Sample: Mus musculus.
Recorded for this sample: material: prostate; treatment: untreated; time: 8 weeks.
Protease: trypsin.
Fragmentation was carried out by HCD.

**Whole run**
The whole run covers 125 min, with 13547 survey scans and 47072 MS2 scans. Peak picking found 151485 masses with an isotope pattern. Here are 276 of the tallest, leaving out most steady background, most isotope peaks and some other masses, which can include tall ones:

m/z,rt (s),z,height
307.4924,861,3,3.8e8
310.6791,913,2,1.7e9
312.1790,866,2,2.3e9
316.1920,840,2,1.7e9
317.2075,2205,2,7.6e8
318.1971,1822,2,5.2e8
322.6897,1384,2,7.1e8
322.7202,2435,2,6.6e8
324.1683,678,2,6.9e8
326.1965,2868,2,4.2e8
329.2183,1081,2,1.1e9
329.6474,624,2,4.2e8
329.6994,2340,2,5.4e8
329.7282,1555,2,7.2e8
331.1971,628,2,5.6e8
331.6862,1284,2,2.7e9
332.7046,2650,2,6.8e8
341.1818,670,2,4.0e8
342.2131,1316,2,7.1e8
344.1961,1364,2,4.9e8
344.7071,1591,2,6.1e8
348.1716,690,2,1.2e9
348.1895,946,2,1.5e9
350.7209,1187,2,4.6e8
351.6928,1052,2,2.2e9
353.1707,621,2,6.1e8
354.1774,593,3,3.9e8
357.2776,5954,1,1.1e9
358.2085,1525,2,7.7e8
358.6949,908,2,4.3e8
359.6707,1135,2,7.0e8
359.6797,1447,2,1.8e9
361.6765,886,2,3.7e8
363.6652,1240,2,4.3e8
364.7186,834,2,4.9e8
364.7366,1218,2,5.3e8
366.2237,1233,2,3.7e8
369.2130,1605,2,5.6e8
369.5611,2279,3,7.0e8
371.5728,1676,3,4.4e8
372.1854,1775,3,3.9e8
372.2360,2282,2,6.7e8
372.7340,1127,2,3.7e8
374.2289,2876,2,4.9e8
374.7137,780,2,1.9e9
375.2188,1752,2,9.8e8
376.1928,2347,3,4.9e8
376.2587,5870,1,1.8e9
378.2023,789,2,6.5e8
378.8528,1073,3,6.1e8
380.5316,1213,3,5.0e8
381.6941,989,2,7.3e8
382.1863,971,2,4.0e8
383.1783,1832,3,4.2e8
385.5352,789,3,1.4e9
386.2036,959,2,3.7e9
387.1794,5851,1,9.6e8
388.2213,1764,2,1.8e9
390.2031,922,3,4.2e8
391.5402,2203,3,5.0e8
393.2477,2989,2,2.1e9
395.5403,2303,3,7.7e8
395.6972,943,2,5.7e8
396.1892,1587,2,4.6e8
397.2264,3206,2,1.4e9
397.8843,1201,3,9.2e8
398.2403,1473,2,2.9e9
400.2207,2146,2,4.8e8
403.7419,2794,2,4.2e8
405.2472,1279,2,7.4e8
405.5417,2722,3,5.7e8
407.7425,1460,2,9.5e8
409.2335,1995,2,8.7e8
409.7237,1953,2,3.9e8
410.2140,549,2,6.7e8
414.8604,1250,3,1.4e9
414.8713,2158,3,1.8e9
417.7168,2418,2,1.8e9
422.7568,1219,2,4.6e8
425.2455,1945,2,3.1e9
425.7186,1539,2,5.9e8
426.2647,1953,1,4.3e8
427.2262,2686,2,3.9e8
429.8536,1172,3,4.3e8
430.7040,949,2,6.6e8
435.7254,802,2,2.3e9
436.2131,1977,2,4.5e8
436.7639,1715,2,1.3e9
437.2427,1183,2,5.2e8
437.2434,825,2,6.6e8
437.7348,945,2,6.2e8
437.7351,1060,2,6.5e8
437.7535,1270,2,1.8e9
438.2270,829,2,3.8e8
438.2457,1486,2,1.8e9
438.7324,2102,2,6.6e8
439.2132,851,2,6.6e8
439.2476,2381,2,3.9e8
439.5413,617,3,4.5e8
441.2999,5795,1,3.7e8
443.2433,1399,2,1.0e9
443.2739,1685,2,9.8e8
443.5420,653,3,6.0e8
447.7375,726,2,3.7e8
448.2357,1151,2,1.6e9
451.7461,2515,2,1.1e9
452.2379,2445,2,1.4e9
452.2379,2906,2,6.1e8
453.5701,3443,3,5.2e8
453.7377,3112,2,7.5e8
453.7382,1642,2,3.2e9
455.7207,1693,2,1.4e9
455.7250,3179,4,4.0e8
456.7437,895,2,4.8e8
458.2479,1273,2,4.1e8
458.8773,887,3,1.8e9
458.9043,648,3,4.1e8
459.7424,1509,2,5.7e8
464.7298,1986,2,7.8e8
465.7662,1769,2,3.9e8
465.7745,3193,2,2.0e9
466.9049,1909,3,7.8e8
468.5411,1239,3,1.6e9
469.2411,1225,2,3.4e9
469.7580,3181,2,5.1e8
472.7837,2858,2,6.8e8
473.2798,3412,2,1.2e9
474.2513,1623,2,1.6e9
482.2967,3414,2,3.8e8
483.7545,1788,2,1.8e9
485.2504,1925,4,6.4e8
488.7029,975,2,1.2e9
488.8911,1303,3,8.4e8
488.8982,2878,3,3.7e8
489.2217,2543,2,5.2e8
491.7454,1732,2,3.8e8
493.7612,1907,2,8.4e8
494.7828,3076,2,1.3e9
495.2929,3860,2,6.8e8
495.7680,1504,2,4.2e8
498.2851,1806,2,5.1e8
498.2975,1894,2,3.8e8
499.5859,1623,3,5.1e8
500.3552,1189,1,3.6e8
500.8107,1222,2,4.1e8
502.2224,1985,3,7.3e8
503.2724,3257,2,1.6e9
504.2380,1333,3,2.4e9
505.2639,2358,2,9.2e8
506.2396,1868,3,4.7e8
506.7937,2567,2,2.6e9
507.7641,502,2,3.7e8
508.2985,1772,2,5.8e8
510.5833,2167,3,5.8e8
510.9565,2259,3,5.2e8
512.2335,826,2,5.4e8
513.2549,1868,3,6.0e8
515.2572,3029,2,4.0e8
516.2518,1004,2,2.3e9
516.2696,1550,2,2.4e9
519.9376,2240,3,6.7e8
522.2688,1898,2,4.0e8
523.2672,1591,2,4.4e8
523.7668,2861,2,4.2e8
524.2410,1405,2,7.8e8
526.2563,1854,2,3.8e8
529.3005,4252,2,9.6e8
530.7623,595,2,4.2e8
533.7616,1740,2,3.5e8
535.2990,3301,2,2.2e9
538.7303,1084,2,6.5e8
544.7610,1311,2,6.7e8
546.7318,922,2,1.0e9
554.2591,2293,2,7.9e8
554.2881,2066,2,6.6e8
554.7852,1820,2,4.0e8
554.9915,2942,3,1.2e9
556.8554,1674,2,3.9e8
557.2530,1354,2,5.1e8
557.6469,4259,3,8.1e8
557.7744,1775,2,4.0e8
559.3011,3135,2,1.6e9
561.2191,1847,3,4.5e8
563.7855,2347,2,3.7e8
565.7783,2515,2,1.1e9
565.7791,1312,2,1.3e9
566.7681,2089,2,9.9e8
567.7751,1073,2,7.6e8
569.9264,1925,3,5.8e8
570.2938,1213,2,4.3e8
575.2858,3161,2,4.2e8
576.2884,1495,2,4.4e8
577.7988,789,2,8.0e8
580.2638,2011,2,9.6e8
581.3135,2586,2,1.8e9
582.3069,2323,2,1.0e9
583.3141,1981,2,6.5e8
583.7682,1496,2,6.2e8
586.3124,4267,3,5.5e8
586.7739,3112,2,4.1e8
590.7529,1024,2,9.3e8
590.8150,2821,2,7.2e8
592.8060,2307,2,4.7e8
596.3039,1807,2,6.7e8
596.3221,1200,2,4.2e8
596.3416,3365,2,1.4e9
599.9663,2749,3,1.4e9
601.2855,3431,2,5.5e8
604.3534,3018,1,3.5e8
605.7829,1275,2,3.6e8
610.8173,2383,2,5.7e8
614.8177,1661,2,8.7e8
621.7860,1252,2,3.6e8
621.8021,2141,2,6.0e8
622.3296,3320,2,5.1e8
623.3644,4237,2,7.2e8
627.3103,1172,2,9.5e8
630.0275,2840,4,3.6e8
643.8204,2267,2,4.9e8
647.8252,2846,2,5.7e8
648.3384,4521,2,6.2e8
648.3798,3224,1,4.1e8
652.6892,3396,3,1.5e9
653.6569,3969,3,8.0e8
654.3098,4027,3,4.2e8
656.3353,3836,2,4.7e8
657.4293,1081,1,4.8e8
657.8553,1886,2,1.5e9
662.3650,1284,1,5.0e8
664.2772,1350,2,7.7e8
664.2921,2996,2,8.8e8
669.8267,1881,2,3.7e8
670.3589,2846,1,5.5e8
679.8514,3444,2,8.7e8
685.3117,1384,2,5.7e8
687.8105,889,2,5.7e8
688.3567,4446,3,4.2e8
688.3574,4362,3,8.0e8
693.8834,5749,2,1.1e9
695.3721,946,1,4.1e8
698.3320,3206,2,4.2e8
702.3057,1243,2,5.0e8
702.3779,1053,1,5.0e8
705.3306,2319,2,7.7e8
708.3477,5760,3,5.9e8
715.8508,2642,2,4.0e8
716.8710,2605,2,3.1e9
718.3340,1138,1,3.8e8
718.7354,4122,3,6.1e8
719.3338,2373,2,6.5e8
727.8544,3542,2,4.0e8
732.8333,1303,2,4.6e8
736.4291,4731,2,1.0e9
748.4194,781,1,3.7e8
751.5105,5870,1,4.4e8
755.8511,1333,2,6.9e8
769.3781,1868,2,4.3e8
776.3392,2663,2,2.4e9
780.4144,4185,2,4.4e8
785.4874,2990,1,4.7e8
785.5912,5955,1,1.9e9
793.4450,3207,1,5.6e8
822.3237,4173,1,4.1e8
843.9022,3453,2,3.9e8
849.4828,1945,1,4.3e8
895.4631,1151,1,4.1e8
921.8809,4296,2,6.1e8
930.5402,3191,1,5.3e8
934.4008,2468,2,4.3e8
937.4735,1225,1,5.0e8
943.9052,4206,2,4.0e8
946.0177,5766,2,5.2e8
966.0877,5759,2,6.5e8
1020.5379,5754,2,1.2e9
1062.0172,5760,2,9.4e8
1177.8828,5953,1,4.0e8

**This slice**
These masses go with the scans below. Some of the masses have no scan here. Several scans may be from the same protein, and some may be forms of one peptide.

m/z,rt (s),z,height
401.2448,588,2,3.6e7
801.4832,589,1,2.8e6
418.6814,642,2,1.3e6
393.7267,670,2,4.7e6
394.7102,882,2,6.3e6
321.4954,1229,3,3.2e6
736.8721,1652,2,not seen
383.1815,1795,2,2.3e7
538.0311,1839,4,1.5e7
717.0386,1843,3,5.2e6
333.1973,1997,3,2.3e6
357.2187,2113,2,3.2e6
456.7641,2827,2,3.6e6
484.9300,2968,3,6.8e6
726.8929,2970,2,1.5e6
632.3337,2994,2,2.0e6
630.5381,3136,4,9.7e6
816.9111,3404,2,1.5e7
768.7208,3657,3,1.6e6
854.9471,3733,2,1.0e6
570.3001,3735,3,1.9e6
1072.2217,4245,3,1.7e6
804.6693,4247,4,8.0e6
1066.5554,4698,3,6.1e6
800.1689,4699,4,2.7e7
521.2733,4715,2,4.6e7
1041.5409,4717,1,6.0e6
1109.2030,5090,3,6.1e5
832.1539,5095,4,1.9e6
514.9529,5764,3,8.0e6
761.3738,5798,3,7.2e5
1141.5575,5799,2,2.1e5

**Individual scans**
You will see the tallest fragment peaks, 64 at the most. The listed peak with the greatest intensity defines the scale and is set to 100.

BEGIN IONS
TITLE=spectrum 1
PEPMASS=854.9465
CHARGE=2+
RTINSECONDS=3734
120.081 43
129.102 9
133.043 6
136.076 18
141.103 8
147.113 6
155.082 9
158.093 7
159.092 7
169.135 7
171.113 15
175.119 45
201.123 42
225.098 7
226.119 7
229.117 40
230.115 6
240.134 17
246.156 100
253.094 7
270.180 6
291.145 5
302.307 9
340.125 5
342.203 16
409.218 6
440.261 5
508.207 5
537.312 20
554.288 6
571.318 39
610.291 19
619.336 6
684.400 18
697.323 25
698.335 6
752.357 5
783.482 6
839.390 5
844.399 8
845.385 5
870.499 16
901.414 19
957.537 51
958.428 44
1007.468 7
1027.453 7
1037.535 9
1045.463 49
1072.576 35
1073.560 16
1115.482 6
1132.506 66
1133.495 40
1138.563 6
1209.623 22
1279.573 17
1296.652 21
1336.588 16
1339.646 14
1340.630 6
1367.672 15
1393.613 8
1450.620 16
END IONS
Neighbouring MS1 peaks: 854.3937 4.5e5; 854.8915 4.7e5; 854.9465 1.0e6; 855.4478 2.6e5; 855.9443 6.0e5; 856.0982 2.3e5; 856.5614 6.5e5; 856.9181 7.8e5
Proposed sequence: DILASHDSSVIPLDAR
ID confidence: secure
Peak assignments: 158.09 y1-NH3, 175.12 y1, 201.12 a2, 225.10 int SH, 229.12 b2, 246.16 y2, 253.09 int HD, 340.13 int SHD, 342.20 b3, 554.29 y5-NH3, 571.32 y5, 684.40 y6, 752.36 b7, 783.48 y7, 839.39 b8, 870.50 y8, 957.54 y9, 1007.47 b10-H2O, 1072.58 y10, 1138.56 b11, 1209.62 y11, 1296.65 y12, 1367.67 y13
Looks chimeric with: GSLGGGFSSGGFSGGSFSR (2+, m/z 854.39): 409.22 y3, 610.29 y6, 697.32 y7, 844.40 y8, 901.41 y9, 1045.46 y11, 1132.51 y12, 1279.57 y13, 1336.59 y14, 1393.61 y15

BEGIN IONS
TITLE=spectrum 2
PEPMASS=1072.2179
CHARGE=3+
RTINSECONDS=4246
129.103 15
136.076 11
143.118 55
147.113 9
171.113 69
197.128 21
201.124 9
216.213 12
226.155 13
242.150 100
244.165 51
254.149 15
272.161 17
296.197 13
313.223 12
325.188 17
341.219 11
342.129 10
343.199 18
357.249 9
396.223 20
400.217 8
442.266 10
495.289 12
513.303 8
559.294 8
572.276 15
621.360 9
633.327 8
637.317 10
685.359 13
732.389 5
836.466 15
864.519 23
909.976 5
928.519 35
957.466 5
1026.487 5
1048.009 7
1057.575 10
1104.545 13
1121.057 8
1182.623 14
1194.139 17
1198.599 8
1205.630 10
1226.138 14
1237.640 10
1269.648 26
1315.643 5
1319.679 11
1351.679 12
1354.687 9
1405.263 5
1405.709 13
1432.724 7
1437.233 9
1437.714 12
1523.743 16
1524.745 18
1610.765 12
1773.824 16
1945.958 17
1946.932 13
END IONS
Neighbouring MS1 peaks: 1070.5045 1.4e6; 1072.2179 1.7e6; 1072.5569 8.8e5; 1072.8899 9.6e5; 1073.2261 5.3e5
Proposed sequence: GIAVTAYSPLGSPDRPYAKPEDPVVM[Oxidation]EIPK selected as M+1
ID confidence: probable
Peak assignments: 129.10 y1-H2O, 136.08 immonium Y, 143.12 a2, 147.11 y1, 171.11 b2, 197.13 int PV, 201.12 int VT, 226.16 y2-H2O, 242.15 b3, 244.17 y2, 254.15 int AVT-H2O, 272.16 int AVT, 296.20 int PVV, 313.22 a4, 341.22 b4, 342.13 int PED, 343.20 int AVTA, 357.25 y3, 442.27 b5, 495.29 b6-H2O, 513.30 b6, 572.28 int PVVM[Oxidation]E, 633.33 y5, 637.32 int PEDPVV, 685.36 int PVVM[Oxidation]EI, 732.39 y6, 864.52 y8-CH4SO, 928.52 y8, 1121.06 y20²⁺, 1194.14 y22-CH4SO²⁺, 1226.14 y22²⁺, 1269.65 y11, 1437.23 y26²⁺

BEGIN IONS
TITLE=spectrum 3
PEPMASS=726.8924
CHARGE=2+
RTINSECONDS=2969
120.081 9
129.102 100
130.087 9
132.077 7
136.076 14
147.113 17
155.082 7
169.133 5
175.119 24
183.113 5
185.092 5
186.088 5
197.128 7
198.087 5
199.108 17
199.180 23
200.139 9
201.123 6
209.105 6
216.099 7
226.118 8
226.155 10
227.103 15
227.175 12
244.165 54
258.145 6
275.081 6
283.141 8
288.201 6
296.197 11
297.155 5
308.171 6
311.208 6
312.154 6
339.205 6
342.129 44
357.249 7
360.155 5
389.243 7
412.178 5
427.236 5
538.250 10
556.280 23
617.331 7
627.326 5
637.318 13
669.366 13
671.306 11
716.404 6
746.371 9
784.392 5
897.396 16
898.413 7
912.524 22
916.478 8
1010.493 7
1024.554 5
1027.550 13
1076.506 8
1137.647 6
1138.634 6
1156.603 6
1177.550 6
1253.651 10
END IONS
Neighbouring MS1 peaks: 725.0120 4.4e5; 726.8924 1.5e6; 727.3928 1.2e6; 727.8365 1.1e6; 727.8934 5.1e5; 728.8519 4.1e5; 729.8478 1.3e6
Proposed sequence: AKPEDPVVMEIPK
ID confidence: secure
Peak assignments: 129.10 y1-H2O, 130.09 y1-NH3, 147.11 y1, 183.11 b2-NH3, 200.14 b2, 226.16 y2-H2O, 244.17 y2, 296.20 int PVV, 312.15 int DPV, 342.13 int PED, 357.25 y3, 427.24 int PVVM, 538.25 int PEDPV, 556.28 int PVVME, 617.33 y5, 627.33 y11²⁺, 637.32 int PEDPVV, 669.37 int PVVMEI, 716.40 y6, 912.52 y8, 1027.55 y9, 1156.60 y10, 1253.65 y11

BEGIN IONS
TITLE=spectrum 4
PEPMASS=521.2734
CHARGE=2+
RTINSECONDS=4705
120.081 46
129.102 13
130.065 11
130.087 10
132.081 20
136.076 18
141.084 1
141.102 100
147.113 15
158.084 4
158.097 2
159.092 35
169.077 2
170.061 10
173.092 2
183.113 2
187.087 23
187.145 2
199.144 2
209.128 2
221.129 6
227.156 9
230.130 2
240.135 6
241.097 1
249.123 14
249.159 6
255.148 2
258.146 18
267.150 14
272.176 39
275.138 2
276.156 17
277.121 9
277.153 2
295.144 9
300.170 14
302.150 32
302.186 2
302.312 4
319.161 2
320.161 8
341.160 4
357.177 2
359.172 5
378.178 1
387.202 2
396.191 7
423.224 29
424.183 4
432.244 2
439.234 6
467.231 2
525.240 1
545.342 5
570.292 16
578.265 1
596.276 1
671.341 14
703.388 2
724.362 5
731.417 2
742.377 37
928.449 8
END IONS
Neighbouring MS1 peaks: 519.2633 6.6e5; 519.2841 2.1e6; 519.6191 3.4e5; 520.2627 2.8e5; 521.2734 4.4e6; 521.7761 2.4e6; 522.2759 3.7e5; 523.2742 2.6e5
Proposed sequence: LWATFFEK
ID confidence: secure
Peak assignments: 120.08 immonium F, 129.10 y1-H2O, 130.09 y1-NH3, 147.11 y1, 159.09 immonium W, 173.09 int AT, 221.13 int TF-CO, 249.12 int TF, 258.15 y2-H2O, 267.15 int FF-CO, 272.18 a2, 276.16 y2, 295.14 int FF, 300.17 b2, 302.15 int ATF-H2O, 320.16 int ATF, 341.16 int WAT-H2O, 359.17 int WAT, 378.18 int TFF-H2O, 396.19 int TFF, 423.22 y3, 424.18 int FFE, 467.23 int ATFF, 570.29 y4, 671.34 y5, 724.36 y6-H2O, 742.38 y6, 928.45 y7

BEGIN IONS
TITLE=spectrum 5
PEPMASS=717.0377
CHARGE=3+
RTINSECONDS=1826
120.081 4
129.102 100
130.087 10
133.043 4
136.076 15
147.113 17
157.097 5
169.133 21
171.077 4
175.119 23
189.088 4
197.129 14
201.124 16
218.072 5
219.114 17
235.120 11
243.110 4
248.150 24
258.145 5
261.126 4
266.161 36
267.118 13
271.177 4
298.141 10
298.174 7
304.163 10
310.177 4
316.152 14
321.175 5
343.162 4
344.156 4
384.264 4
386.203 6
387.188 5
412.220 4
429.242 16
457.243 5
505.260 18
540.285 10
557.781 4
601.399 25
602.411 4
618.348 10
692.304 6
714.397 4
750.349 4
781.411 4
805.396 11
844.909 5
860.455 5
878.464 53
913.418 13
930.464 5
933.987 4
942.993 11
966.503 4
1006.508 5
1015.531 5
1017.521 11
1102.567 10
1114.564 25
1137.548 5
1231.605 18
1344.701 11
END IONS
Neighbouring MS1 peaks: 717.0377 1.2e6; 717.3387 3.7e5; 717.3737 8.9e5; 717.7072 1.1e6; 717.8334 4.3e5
Proposed sequence: HKPVTNQIESHPYLTQEK
ID confidence: secure
Peak assignments: 129.10 y1-H2O, 130.09 y1-NH3, 136.08 immonium Y, 147.11 y1, 248.15 b2-H2O, 258.15 y2-H2O, 266.16 b2, 298.17 int PVT, 344.16 int TNQ, 386.20 y3-H2O, 387.19 y3-NH3, 412.22 int PVTN, 457.24 int TNQI, 505.26 y4, 618.35 y5, 781.41 y6, 860.46 y7-H2O, 878.46 y7, 1006.51 y17²⁺, 1015.53 y8, 1102.57 y9, 1231.61 y10, 1344.70 y11

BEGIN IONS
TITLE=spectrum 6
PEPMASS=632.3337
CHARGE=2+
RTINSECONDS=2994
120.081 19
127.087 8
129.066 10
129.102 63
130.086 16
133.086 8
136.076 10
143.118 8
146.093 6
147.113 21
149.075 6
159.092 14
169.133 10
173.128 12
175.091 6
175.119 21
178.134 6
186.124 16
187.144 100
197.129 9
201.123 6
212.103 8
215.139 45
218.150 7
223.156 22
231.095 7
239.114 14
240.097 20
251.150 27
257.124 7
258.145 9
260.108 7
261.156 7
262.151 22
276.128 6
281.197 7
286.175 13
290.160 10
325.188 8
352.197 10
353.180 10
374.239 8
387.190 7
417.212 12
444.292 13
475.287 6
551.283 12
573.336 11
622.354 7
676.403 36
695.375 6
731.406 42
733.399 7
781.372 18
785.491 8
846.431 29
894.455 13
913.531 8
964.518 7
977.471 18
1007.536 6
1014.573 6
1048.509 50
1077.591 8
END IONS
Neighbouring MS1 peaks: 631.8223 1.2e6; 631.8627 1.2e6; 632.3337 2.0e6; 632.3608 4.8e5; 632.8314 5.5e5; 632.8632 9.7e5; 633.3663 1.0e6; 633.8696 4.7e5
Proposed sequence: QQILTEFQEK
ID confidence: secure
Peak assignments: 120.08 immonium F, 129.10 y1-H2O, 130.09 y1-NH3, 147.11 y1, 239.11 b2-H2O, 240.10 b2-NH3, 257.12 b2, 258.15 y2-H2O, 352.20 b3-H2O, 353.18 b3-NH3, 387.19 y3-NH3, 551.28 y4, 695.38 b6-H2O, 781.37 y6, 894.46 y7, 1007.54 y8

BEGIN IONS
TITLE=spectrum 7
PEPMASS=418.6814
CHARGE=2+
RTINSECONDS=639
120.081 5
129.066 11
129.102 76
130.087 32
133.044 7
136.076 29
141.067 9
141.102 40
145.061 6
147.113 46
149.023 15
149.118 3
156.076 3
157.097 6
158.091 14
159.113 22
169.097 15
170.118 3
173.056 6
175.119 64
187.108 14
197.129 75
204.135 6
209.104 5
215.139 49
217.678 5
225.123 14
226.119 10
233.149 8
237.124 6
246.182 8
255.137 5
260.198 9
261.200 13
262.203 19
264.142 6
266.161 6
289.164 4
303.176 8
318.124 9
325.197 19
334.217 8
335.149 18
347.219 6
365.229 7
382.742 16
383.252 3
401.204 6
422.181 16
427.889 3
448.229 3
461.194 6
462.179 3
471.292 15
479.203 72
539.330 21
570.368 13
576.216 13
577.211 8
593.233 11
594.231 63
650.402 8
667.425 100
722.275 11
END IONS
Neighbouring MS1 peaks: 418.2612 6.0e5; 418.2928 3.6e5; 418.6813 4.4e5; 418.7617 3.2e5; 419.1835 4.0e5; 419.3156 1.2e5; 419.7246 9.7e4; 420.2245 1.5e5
Proposed sequence: ELDGSC[Carbamidomethyl]R
ID confidence: secure
Peak assignments: 133.04 immonium C(cam), 158.09 y1-NH3, 175.12 y1, 215.14 a2, 225.12 b2-H2O, 318.12 y2-NH3, 335.15 y2, 422.18 y3, 461.19 y4-H2O, 462.18 y4-NH3, 479.20 y4, 576.22 y5-H2O, 594.23 y5

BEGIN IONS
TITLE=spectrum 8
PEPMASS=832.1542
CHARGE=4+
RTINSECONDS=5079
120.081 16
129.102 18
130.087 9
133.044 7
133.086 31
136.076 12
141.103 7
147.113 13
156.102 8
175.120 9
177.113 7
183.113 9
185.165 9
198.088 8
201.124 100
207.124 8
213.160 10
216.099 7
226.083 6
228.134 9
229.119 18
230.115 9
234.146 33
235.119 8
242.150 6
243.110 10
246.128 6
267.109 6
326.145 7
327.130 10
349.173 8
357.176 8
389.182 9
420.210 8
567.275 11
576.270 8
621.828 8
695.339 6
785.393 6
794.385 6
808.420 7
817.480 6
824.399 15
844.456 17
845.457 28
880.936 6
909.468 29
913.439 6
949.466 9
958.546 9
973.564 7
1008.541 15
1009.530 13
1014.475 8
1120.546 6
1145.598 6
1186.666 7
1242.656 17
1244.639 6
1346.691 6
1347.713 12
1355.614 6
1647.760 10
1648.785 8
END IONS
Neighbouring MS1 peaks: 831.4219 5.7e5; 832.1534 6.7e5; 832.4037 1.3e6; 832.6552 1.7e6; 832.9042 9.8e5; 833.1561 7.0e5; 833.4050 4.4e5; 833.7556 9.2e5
Proposed sequence: DIQNTQC[Carbamidomethyl]LLNVEHLSASC[Carbamidomethyl]PHVTLQFADSK
ID confidence: secure
Peak assignments: 120.08 immonium F, 129.10 y1-H2O, 130.09 y1-NH3, 133.04 immonium C(cam), 147.11 y1, 198.09 int NT-H2O, 201.12 a2, 207.12 int PH-CO, 216.10 int NT, 228.13 int LN, 229.12 b2, 230.12 int TQ, 234.15 y2, 235.12 int PH, 242.15 int IQ, 243.11 int QN, 267.11 int EH, 349.17 y3, 357.18 b3, 420.21 y4, 567.28 y5, 621.83 y11²⁺, 695.34 y6, 808.42 y7, 824.40 y15²⁺, 880.94 y16²⁺, 909.47 y8, 949.47 y17²⁺, 1008.54 y9, 1120.55 y20²⁺, 1145.60 y10, 1242.66 y11

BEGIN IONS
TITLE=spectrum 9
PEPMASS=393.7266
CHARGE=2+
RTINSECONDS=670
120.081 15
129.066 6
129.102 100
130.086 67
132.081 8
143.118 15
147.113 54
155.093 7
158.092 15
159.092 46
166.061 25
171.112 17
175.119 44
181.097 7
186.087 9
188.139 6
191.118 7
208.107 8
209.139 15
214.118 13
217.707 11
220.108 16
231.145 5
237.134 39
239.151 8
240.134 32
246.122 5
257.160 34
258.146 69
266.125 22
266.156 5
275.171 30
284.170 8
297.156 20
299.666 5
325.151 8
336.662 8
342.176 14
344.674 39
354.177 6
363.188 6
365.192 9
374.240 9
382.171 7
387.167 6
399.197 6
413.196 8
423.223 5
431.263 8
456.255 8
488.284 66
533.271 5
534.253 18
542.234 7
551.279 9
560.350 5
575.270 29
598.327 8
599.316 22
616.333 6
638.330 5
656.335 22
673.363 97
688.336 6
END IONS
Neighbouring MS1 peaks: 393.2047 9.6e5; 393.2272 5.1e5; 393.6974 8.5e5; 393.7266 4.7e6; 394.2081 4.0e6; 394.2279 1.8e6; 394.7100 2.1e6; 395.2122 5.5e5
Proposed sequence: LGQGGVQK
ID confidence: secure
Peak assignments: 129.10 y1-H2O, 130.09 y1-NH3, 143.12 a2, 147.11 y1, 171.11 b2, 214.12 int GGV, 257.16 y2-H2O, 258.15 y2-NH3, 275.17 y2, 342.18 int QGGV, 374.24 y3, 431.26 y4, 488.28 y5, 599.32 y6-NH3, 656.34 y7-NH3, 673.36 y7

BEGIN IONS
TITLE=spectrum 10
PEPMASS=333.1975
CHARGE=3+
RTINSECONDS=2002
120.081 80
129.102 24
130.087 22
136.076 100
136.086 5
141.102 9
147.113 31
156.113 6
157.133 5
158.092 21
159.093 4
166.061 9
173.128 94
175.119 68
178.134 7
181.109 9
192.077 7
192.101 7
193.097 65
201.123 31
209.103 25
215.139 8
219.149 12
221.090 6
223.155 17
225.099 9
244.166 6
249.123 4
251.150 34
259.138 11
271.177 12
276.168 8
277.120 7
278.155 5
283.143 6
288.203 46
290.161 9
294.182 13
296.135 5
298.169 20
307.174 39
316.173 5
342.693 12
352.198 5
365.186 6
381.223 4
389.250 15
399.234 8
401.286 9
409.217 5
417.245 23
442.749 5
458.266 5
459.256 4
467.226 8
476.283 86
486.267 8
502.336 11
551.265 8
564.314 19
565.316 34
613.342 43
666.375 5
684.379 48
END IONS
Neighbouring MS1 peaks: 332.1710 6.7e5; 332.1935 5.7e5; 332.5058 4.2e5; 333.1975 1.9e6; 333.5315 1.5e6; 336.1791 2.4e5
Proposed sequence: ISLAHSLTR
ID confidence: secure
Peak assignments: 158.09 y1-NH3, 173.13 a2, 175.12 y1, 181.11 int AH-CO, 201.12 b2, 209.10 int AH, 215.14 int LT, 225.10 int HS, 259.14 y2-NH3, 276.17 y2, 296.14 int AHS, 298.17 y5-H2O²⁺, 307.17 y5²⁺, 342.69 y6²⁺, 389.25 y3, 399.23 y7²⁺, 409.22 int SLAH, 442.75 y8²⁺, 459.26 y4-NH3, 476.28 y4, 613.34 y5, 684.38 y6

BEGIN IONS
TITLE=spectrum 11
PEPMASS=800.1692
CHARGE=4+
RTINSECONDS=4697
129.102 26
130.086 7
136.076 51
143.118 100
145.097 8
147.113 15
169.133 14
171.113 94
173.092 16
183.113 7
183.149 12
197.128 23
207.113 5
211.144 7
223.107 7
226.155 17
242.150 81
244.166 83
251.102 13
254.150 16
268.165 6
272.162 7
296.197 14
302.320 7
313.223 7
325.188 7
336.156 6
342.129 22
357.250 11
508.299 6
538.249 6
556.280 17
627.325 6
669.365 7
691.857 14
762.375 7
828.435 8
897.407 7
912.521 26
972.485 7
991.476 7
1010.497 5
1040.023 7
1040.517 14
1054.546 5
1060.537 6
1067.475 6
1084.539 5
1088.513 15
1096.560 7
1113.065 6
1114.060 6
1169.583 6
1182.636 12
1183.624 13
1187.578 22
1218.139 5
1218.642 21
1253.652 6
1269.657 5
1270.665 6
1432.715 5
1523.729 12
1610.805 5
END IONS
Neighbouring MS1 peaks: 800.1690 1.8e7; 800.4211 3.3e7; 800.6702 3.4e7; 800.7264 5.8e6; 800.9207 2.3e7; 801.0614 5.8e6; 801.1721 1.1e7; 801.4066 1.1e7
Relative to scan 3, this peptide measures about 1744.88 Da heavier. Shared peaks include that scan's y1, y2, y3, y8, y11 and y11²⁺.
Proposed sequence: GIAVTAYSPLGSPDRPYAKPEDPVVMEIPK
ID confidence: probable
Peak assignments: 129.10 y1-H2O, 130.09 y1-NH3, 136.08 immonium Y, 143.12 a2, 145.10 int TA-CO, 147.11 y1, 169.13 int PV-CO, 171.11 b2, 173.09 int TA, 183.15 int PL-CO, 197.13 int PV, 211.14 int PL, 223.11 int YS-CO, 226.16 y2-H2O, 242.15 b3, 244.17 y2, 251.10 int YS, 254.15 int AVT-H2O, 268.17 int PLG, 272.16 int AVT, 296.20 int PVV, 336.16 int TAY, 342.13 int PED, 357.25 y3, 538.25 int PEDPV, 556.28 int PVVME, 627.33 y11²⁺, 669.37 int PVVMEI, 912.52 y8, 1113.07 y20²⁺, 1218.14 y22²⁺, 1253.65 y11

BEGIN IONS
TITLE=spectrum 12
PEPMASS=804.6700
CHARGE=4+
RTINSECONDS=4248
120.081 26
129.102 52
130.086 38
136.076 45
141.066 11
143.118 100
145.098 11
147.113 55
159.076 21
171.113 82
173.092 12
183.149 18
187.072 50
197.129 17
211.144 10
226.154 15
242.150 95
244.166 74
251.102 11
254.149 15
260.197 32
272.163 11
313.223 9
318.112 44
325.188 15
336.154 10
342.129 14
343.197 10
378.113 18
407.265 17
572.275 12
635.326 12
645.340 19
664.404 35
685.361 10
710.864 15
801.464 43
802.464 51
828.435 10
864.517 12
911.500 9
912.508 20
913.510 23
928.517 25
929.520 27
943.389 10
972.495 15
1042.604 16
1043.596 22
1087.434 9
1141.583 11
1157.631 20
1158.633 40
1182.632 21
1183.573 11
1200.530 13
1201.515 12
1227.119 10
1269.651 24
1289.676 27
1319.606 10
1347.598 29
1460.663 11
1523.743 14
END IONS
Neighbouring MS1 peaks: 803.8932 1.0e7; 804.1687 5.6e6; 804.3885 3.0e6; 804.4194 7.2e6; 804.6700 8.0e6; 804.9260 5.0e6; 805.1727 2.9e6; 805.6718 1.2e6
Proposed sequence: GIAVTAYSPLGSPDRPYAKPEDPVVM[Oxidation]EIPK selected as M+2
ID confidence: uncertain
Not ruled out: GIAVTAYSPLGSPDRPYAKPEDP[Oxidation]VVMEIPK selected as M+2 (outside chance)
Too few site-determining ions to place the modification firmly.
Peak assignments (top candidate): 129.10 y1-H2O, 130.09 y1-NH3, 136.08 immonium Y, 143.12 a2, 147.11 y1, 171.11 b2, 226.15 y2-H2O, 242.15 b3, 244.17 y2, 254.15 int AVT-H2O, 272.16 int AVT, 336.15 int TAY, 342.13 int PED, 343.20 int AVTA, 572.28 int PVVM[Oxidation]E, 635.33 y11²⁺, 685.36 int PVVM[Oxidation]EI, 864.52 y8-CH4SO, 911.50 y8-NH3, 912.51 y8-NH3 M+1, 913.51 y8-NH3 M+2, 928.52 y8, 929.52 y8 M+1, 1269.65 y11

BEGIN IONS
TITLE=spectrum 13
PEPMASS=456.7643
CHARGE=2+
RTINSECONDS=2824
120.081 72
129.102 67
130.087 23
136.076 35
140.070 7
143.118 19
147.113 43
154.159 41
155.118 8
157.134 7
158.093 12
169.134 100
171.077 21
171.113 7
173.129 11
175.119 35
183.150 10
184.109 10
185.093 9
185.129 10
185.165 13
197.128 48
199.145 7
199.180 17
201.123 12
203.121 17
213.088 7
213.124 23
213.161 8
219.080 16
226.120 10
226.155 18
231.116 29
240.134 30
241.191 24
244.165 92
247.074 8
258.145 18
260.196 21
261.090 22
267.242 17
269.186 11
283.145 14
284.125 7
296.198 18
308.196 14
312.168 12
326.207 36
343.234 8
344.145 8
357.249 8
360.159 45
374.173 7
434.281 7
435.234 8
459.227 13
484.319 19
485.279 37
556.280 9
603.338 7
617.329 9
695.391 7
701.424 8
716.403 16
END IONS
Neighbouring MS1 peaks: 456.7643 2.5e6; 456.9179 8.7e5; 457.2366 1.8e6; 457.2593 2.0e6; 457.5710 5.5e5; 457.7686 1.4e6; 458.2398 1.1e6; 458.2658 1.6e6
Compared with scan 3, the neutral mass is about 540.26 Da lighter. Shared peaks include that scan's y1, y2, y3, y5 and y6.
Proposed sequence: PVVMEIPK
ID confidence: probable
Peak assignments: 129.10 y1-H2O, 130.09 y1-NH3, 147.11 y1, 169.13 a2, 197.13 b2, 226.16 y2-H2O, 244.17 y2, 296.20 b3, 357.25 y3, 360.16 int VME, 374.17 int MEI, 459.23 int VVME, 556.28 b5, 617.33 y5, 716.40 y6

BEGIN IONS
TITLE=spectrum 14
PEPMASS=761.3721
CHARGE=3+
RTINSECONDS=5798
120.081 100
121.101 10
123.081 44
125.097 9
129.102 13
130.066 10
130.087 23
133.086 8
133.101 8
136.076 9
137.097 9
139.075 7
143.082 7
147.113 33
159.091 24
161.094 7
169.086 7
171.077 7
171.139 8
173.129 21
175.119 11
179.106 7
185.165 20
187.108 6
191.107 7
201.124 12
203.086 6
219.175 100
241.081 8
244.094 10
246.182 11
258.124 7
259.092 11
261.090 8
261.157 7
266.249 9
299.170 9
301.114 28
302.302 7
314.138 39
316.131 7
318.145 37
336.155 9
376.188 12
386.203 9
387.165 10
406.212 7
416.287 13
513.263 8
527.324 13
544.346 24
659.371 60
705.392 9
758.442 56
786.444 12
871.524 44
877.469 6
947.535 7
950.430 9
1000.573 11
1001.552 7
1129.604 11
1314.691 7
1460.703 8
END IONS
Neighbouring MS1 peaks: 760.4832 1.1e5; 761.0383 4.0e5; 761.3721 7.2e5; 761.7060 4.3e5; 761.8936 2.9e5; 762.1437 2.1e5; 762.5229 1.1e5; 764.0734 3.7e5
Proposed sequence: STFLDAWEAMEELVDQGLVK selected as M+1
ID confidence: secure
Peak assignments: 120.08 immonium F, 129.10 y1-H2O, 130.09 y1-NH3, 147.11 y1, 159.09 immonium W, 161.09 a2, 171.08 b2-H2O, 203.09 int AM, 241.08 int EE-H2O, 244.09 int DQ, 246.18 y2, 258.12 int AW, 259.09 int EE, 261.09 int ME, 261.16 int FL, 299.17 int QGL, 301.11 int DQG, 316.13 int WE, 318.15 b3-H2O, 336.16 b3, 376.19 int FLD, 387.17 int AWE, 416.29 y4, 527.32 y5-NH3, 544.35 y5, 659.37 y6, 758.44 y7, 871.52 y8, 950.43 b8, 1000.57 y9, 1129.60 y10

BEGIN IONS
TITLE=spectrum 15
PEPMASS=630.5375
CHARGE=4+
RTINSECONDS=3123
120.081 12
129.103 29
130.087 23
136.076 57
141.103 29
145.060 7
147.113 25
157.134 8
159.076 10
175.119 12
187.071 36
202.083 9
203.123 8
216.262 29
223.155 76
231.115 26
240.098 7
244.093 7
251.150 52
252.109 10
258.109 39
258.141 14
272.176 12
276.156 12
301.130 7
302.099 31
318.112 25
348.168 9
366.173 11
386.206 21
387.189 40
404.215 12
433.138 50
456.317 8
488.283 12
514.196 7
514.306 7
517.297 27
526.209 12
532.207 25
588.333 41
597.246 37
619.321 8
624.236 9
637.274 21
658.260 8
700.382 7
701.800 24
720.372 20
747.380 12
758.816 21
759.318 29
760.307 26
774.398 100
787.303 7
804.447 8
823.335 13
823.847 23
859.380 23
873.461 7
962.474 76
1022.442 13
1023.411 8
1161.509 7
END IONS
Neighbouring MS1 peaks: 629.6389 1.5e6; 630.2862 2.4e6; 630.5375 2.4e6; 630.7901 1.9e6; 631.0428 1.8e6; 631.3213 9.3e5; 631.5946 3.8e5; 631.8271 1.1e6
Proposed sequence: HIDC[Carbamidomethyl]AYVYHNENEVGEAIQEK selected as M+1
ID confidence: secure
Peak assignments: 129.10 y1-H2O, 130.09 y1-NH3, 136.08 immonium Y, 147.11 y1, 159.08 int GE-CO, 187.07 int GE, 223.16 a2, 240.10 int QE-H2O, 244.09 int NE, 251.15 b2, 252.11 int HN, 258.11 int QE, 258.14 y2-H2O, 276.16 y2, 301.13 int YH, 348.17 b3-H2O, 366.17 b3, 386.21 y3-H2O, 387.19 y3-NH3, 404.22 y3, 517.30 y4, 526.21 b4, 588.33 y5, 597.25 b5, 637.27 b10²⁺, 701.80 b11²⁺, 758.82 b12²⁺, 759.32 b12²⁺ M+1, 760.31 b6, 774.40 y7, 823.34 b13²⁺, 859.38 b7, 873.46 y8, 1022.44 b8

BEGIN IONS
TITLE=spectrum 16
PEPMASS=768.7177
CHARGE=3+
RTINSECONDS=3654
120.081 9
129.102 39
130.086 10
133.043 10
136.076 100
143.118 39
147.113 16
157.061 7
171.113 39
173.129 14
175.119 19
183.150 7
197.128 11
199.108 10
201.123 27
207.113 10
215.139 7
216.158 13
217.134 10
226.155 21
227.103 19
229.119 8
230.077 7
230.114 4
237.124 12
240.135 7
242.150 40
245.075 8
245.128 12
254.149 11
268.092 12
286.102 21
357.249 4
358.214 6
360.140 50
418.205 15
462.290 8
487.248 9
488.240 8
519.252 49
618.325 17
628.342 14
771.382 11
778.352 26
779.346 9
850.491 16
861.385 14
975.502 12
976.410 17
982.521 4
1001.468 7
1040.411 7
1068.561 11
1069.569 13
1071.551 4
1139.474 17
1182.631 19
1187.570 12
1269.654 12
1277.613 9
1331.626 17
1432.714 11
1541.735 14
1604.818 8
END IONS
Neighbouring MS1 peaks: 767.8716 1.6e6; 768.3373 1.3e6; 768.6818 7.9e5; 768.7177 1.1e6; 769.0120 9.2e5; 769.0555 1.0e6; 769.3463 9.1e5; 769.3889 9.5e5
Against scan 11, the neutral mass is about 893.52 Da lighter. Recurring here: that scan's b2 and b3. Moved by the same mass, divided by the ion's charge: scan 11's y11 to 360.14 (y3 here), y22²⁺ to 771.38 (y14²⁺ here).
Proposed sequence: GIAVTAYSPLGSPDRPYAKPED
ID confidence: probable
Peak assignments: 136.08 immonium Y, 143.12 a2, 171.11 b2, 242.15 b3, 245.08 y2-H2O, 360.14 y3, 488.24 y4, 771.38 y14²⁺, 1187.57 y10, 1331.63 y12

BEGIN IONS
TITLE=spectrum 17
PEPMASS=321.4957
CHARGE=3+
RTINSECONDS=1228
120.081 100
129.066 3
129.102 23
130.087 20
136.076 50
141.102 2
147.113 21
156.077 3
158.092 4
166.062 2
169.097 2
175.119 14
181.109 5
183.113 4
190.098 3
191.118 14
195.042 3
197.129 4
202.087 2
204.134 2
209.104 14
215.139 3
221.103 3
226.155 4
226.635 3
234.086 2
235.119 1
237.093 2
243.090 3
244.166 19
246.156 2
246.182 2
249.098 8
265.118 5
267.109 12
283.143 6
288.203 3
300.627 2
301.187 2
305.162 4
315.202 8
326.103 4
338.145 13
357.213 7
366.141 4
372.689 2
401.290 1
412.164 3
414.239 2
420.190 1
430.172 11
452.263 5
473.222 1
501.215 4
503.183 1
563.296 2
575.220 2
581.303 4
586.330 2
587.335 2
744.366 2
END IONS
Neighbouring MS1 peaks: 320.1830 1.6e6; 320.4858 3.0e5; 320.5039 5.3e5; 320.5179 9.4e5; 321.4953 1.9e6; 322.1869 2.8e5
Proposed sequence: AFYEHAPK
ID confidence: secure
Peak assignments: 120.08 immonium F, 129.10 y1-H2O, 130.09 y1-NH3, 136.08 immonium Y, 141.10 int AP-CO, 147.11 y1, 169.10 int AP, 181.11 int HA-CO, 191.12 a2, 209.10 int HA, 226.16 y2-H2O, 226.64 y4²⁺, 244.17 y2, 249.10 int EH-H2O, 267.11 int EH, 315.20 y3, 338.15 int EHA, 372.69 y6²⁺, 412.16 int YEH-H2O, 430.17 int YEH, 452.26 y4, 563.30 y5-H2O, 581.30 y5, 744.37 y6

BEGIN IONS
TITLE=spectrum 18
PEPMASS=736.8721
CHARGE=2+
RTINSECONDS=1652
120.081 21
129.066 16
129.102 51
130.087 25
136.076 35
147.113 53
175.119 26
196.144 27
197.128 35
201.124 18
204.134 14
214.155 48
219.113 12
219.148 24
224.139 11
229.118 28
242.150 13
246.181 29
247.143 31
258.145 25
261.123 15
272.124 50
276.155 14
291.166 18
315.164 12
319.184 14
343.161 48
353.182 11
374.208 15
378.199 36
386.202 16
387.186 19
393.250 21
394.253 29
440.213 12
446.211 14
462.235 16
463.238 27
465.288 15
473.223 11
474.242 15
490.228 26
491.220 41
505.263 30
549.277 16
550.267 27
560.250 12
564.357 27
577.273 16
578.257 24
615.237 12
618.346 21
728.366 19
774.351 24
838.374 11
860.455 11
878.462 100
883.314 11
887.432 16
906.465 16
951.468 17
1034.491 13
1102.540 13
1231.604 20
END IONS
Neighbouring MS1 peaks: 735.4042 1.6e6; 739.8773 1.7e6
Against scan 5, this peptide measures about 676.36 Da lighter. Shared peaks include scan 5's y1, y4, y5, y7 and y10.
Proposed sequence: QIESHPYLTQEK
ID confidence: secure
Peak assignments: 129.10 y1-H2O, 130.09 y1-NH3, 136.08 immonium Y, 147.11 y1, 214.16 a2, 224.14 b2-H2O, 242.15 b2, 258.15 y2-H2O, 276.16 y2, 353.18 b3-H2O, 374.21 int PYL, 386.20 y3-H2O, 387.19 y3-NH3, 440.21 b4-H2O, 505.26 y4, 577.27 b5-H2O, 578.26 b5-NH3, 618.35 y5, 728.37 p-NH3²⁺, 838.37 b7-NH3, 860.46 y7-H2O, 878.46 y7, 1231.60 y10

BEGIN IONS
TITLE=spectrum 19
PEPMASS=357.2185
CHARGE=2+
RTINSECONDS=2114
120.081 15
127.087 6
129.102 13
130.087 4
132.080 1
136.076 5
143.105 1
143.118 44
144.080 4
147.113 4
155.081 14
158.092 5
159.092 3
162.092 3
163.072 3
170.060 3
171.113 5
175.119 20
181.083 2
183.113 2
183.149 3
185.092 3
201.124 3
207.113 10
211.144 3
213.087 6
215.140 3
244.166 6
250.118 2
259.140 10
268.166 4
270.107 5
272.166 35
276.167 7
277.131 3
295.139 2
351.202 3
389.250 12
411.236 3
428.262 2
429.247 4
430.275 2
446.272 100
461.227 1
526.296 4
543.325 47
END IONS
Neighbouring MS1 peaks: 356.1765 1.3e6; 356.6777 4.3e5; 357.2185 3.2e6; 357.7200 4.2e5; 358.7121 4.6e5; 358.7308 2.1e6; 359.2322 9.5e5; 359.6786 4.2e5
Proposed sequence: GLPGLTR
ID confidence: probable
Peak assignments: 127.09 int PG-CO, 143.12 a2, 155.08 int PG, 158.09 y1-NH3, 171.11 b2, 175.12 y1, 183.15 int LP-CO, 211.14 int LP, 215.14 int LT, 259.14 y2-NH3, 268.17 b3, 272.17 y5²⁺, 276.17 y2, 389.25 y3, 428.26 y4-H2O, 429.25 y4-NH3, 446.27 y4, 526.30 y5-NH3, 543.33 y5

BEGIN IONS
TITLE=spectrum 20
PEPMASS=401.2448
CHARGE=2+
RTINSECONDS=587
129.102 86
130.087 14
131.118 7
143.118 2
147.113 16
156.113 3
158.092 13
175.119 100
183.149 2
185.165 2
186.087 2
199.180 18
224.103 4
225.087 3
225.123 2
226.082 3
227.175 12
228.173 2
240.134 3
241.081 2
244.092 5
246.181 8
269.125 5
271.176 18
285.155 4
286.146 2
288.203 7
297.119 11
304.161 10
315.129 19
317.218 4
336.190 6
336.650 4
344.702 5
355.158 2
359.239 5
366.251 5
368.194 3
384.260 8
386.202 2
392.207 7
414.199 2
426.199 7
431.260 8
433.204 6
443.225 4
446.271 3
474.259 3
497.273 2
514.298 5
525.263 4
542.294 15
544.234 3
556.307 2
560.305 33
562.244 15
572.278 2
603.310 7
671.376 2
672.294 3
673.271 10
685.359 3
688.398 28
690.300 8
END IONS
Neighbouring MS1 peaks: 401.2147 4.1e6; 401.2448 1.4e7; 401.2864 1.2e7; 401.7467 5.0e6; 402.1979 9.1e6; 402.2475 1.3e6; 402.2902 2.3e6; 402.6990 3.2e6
Proposed sequence: IKENAVK
ID confidence: secure
Peak assignments: 129.10 y1-H2O, 130.09 y1-NH3, 147.11 y1, 246.18 y2, 285.16 int NAV, 297.12 int ENA-H2O, 315.13 int ENA, 317.22 y3, 336.19 y6-NH3²⁺, 344.70 y6²⁺, 414.20 int ENAV, 431.26 y4, 443.23 int KENA, 542.29 y5-H2O, 556.31 b5, 560.31 y5, 671.38 y6-NH3, 688.40 y6

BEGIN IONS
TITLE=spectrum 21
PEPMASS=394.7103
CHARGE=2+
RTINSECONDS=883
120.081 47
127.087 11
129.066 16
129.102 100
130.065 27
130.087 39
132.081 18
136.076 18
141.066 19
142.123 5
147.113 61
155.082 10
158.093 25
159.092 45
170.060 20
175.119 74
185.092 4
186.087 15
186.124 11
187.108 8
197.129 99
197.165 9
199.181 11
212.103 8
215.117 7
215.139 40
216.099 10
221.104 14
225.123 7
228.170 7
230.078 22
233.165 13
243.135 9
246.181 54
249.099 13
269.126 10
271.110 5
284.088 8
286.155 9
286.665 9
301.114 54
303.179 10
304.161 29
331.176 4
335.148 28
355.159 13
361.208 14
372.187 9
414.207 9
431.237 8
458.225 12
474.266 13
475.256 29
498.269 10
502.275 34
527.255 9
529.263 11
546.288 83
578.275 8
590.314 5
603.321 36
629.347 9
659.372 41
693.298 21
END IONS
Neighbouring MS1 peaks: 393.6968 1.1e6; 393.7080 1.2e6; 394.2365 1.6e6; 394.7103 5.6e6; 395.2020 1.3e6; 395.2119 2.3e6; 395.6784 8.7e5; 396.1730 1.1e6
Proposed sequence: ELANDVK
ID confidence: secure
Peak assignments: 129.10 y1-H2O, 130.09 y1-NH3, 147.11 y1, 215.14 a2, 225.12 b2-H2O, 228.17 y2-H2O, 243.14 b2, 246.18 y2, 301.11 int AND, 361.21 y3, 458.23 y4-NH3, 475.26 y4, 529.26 y5-NH3, 546.29 y5, 659.37 y6

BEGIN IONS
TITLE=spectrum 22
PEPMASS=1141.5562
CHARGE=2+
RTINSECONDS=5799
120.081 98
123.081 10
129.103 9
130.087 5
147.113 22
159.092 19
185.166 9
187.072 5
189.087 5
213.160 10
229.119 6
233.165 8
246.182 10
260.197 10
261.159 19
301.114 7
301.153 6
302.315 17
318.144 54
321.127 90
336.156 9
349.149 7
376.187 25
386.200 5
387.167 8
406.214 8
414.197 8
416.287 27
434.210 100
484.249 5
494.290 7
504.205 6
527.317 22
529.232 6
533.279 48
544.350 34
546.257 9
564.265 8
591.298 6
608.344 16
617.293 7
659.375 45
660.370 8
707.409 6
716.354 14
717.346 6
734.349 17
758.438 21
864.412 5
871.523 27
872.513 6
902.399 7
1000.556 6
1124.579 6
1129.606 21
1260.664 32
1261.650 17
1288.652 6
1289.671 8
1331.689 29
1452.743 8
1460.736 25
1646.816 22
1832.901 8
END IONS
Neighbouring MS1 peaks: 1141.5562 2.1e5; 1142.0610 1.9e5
Proposed sequence: STFLDAWEAMEELVDQGLVK selected as M+1
ID confidence: secure
Peak assignments: 120.08 immonium F, 129.10 y1-H2O, 130.09 y1-NH3, 147.11 y1, 159.09 immonium W, 185.17 int LV-CO, 187.07 int DA, 189.09 b2, 213.16 int LV, 229.12 int LD, 233.17 int FL-CO, 246.18 y2, 261.16 int FL, 301.11 int DQG, 318.14 b3-H2O, 336.16 b3, 376.19 int FLD, 387.17 int AWE, 414.20 int DQGL, 416.29 y4, 527.32 y5-NH3, 544.35 y5, 546.26 b5-H2O, 564.27 b5, 617.29 b6-H2O, 659.38 y6, 758.44 y7, 871.52 y8, 1000.56 y9, 1129.61 y10, 1260.66 y11, 1331.69 y12, 1460.74 y13, 1646.82 y14, 1832.90 y16

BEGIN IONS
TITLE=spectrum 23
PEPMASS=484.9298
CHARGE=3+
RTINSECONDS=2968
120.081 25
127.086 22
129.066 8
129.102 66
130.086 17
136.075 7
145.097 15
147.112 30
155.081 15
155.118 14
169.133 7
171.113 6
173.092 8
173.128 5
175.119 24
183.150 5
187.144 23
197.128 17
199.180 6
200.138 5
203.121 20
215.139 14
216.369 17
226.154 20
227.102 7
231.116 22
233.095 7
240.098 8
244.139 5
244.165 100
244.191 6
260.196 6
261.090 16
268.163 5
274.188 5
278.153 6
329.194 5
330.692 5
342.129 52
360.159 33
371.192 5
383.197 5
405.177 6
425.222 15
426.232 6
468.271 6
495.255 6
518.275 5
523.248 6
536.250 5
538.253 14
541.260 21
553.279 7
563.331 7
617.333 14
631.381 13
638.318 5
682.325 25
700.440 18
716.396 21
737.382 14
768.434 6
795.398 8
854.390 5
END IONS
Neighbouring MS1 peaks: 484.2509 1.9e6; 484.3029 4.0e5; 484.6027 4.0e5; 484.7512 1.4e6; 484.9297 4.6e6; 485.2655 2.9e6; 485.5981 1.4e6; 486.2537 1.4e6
Same neutral mass as scan 3, at another charge and at about the same time. The peaks in common include scan 3's b2, y1, y2, y5 and y6.
Proposed sequence: AKPEDPVVMEIPK
ID confidence: secure
Peak assignments: 129.10 y1-H2O, 130.09 y1-NH3, 147.11 y1, 200.14 b2, 226.15 y2-H2O, 244.17 y2, 342.13 int PED, 360.16 int VME, 426.23 b4, 523.25 b5-H2O, 538.25 int PEDPV, 541.26 b5, 617.33 y5, 638.32 b6, 716.40 y6, 737.38 b7

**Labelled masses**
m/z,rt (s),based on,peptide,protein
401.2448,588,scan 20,IKENAVK,Akr1b7
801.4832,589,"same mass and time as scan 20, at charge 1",IKENAVK,Akr1b7
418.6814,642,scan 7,ELDGSC[Carbamidomethyl]R,Dpep1
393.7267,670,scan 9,LGQGGVQK,C3
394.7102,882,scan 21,ELANDVK,Qsox1
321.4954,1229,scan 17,AFYEHAPK,C3
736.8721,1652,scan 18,QIESHPYLTQEK,Akr1b7
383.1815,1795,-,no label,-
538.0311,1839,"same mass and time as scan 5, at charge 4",HKPVTNQIESHPYLTQEK,Akr1b7
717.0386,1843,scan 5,HKPVTNQIESHPYLTQEK,Akr1b7
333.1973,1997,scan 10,ISLAHSLTR,C3
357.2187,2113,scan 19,GLPGLTR,Qsox1
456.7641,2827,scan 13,PVVMEIPK,Akr1b7
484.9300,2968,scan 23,AKPEDPVVMEIPK,Akr1b7
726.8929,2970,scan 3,AKPEDPVVMEIPK,Akr1b7
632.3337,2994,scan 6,QQILTEFQEK,Serpina3n
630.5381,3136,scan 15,HIDC[Carbamidomethyl]AYVYHNENEVGEAIQEK selected as M+1,Akr1b7
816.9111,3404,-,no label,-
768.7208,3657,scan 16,GIAVTAYSPLGSPDRPYAKPED,Akr1b7
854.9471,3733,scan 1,DILASHDSSVIPLDAR,Cog6
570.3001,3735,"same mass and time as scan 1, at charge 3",DILASHDSSVIPLDAR,Cog6
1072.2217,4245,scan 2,GIAVTAYSPLGSPDRPYAKPEDPVVM[Oxidation]EIPK selected as M+1,Akr1b7
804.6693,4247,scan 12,GIAVTAYSPLGSPDRPYAKPEDPVVM[Oxidation]EIPK selected as M+2 (uncertain),"Akr1b7, if the peptide is right"
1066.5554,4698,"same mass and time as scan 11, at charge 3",GIAVTAYSPLGSPDRPYAKPEDPVVMEIPK,Akr1b7
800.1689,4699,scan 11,GIAVTAYSPLGSPDRPYAKPEDPVVMEIPK,Akr1b7
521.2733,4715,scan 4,LWATFFEK,Akr1b7
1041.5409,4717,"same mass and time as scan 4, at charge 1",LWATFFEK,Akr1b7
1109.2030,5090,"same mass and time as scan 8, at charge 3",DIQNTQC[Carbamidomethyl]LLNVEHLSASC[Carbamidomethyl]PHVTLQFADSK,Snd1
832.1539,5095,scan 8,DIQNTQC[Carbamidomethyl]LLNVEHLSASC[Carbamidomethyl]PHVTLQFADSK,Snd1
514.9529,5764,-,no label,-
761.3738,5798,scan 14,STFLDAWEAMEELVDQGLVK selected as M+1,Akr1b7
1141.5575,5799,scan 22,STFLDAWEAMEELVDQGLVK selected as M+1,Akr1b7

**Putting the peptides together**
- Scans 2, 3, 4, 5, 11, 13, 14, 15, 16, 18, 20, 22 and 23: 10 peptides of Aldo-keto reductase family 1 member B7 (Akr1b7, P21300). These scans cover residues 42-69, 79-86, 136-155, 178-195 and 204-233 of its 316 residues. Scan 12 may belong here too.
- Scans 9, 10 and 17: 3 peptides of Complement C3 (C3, P01027). These scans cover residues 209-216, 283-291 and 952-959 of its 1663 residues.
- Scans 19 and 21: 2 peptides of Sulfhydryl oxidase 1 (Qsox1, Q8BND5). These scans cover residues 85-91 and 268-274 of its 748 residues.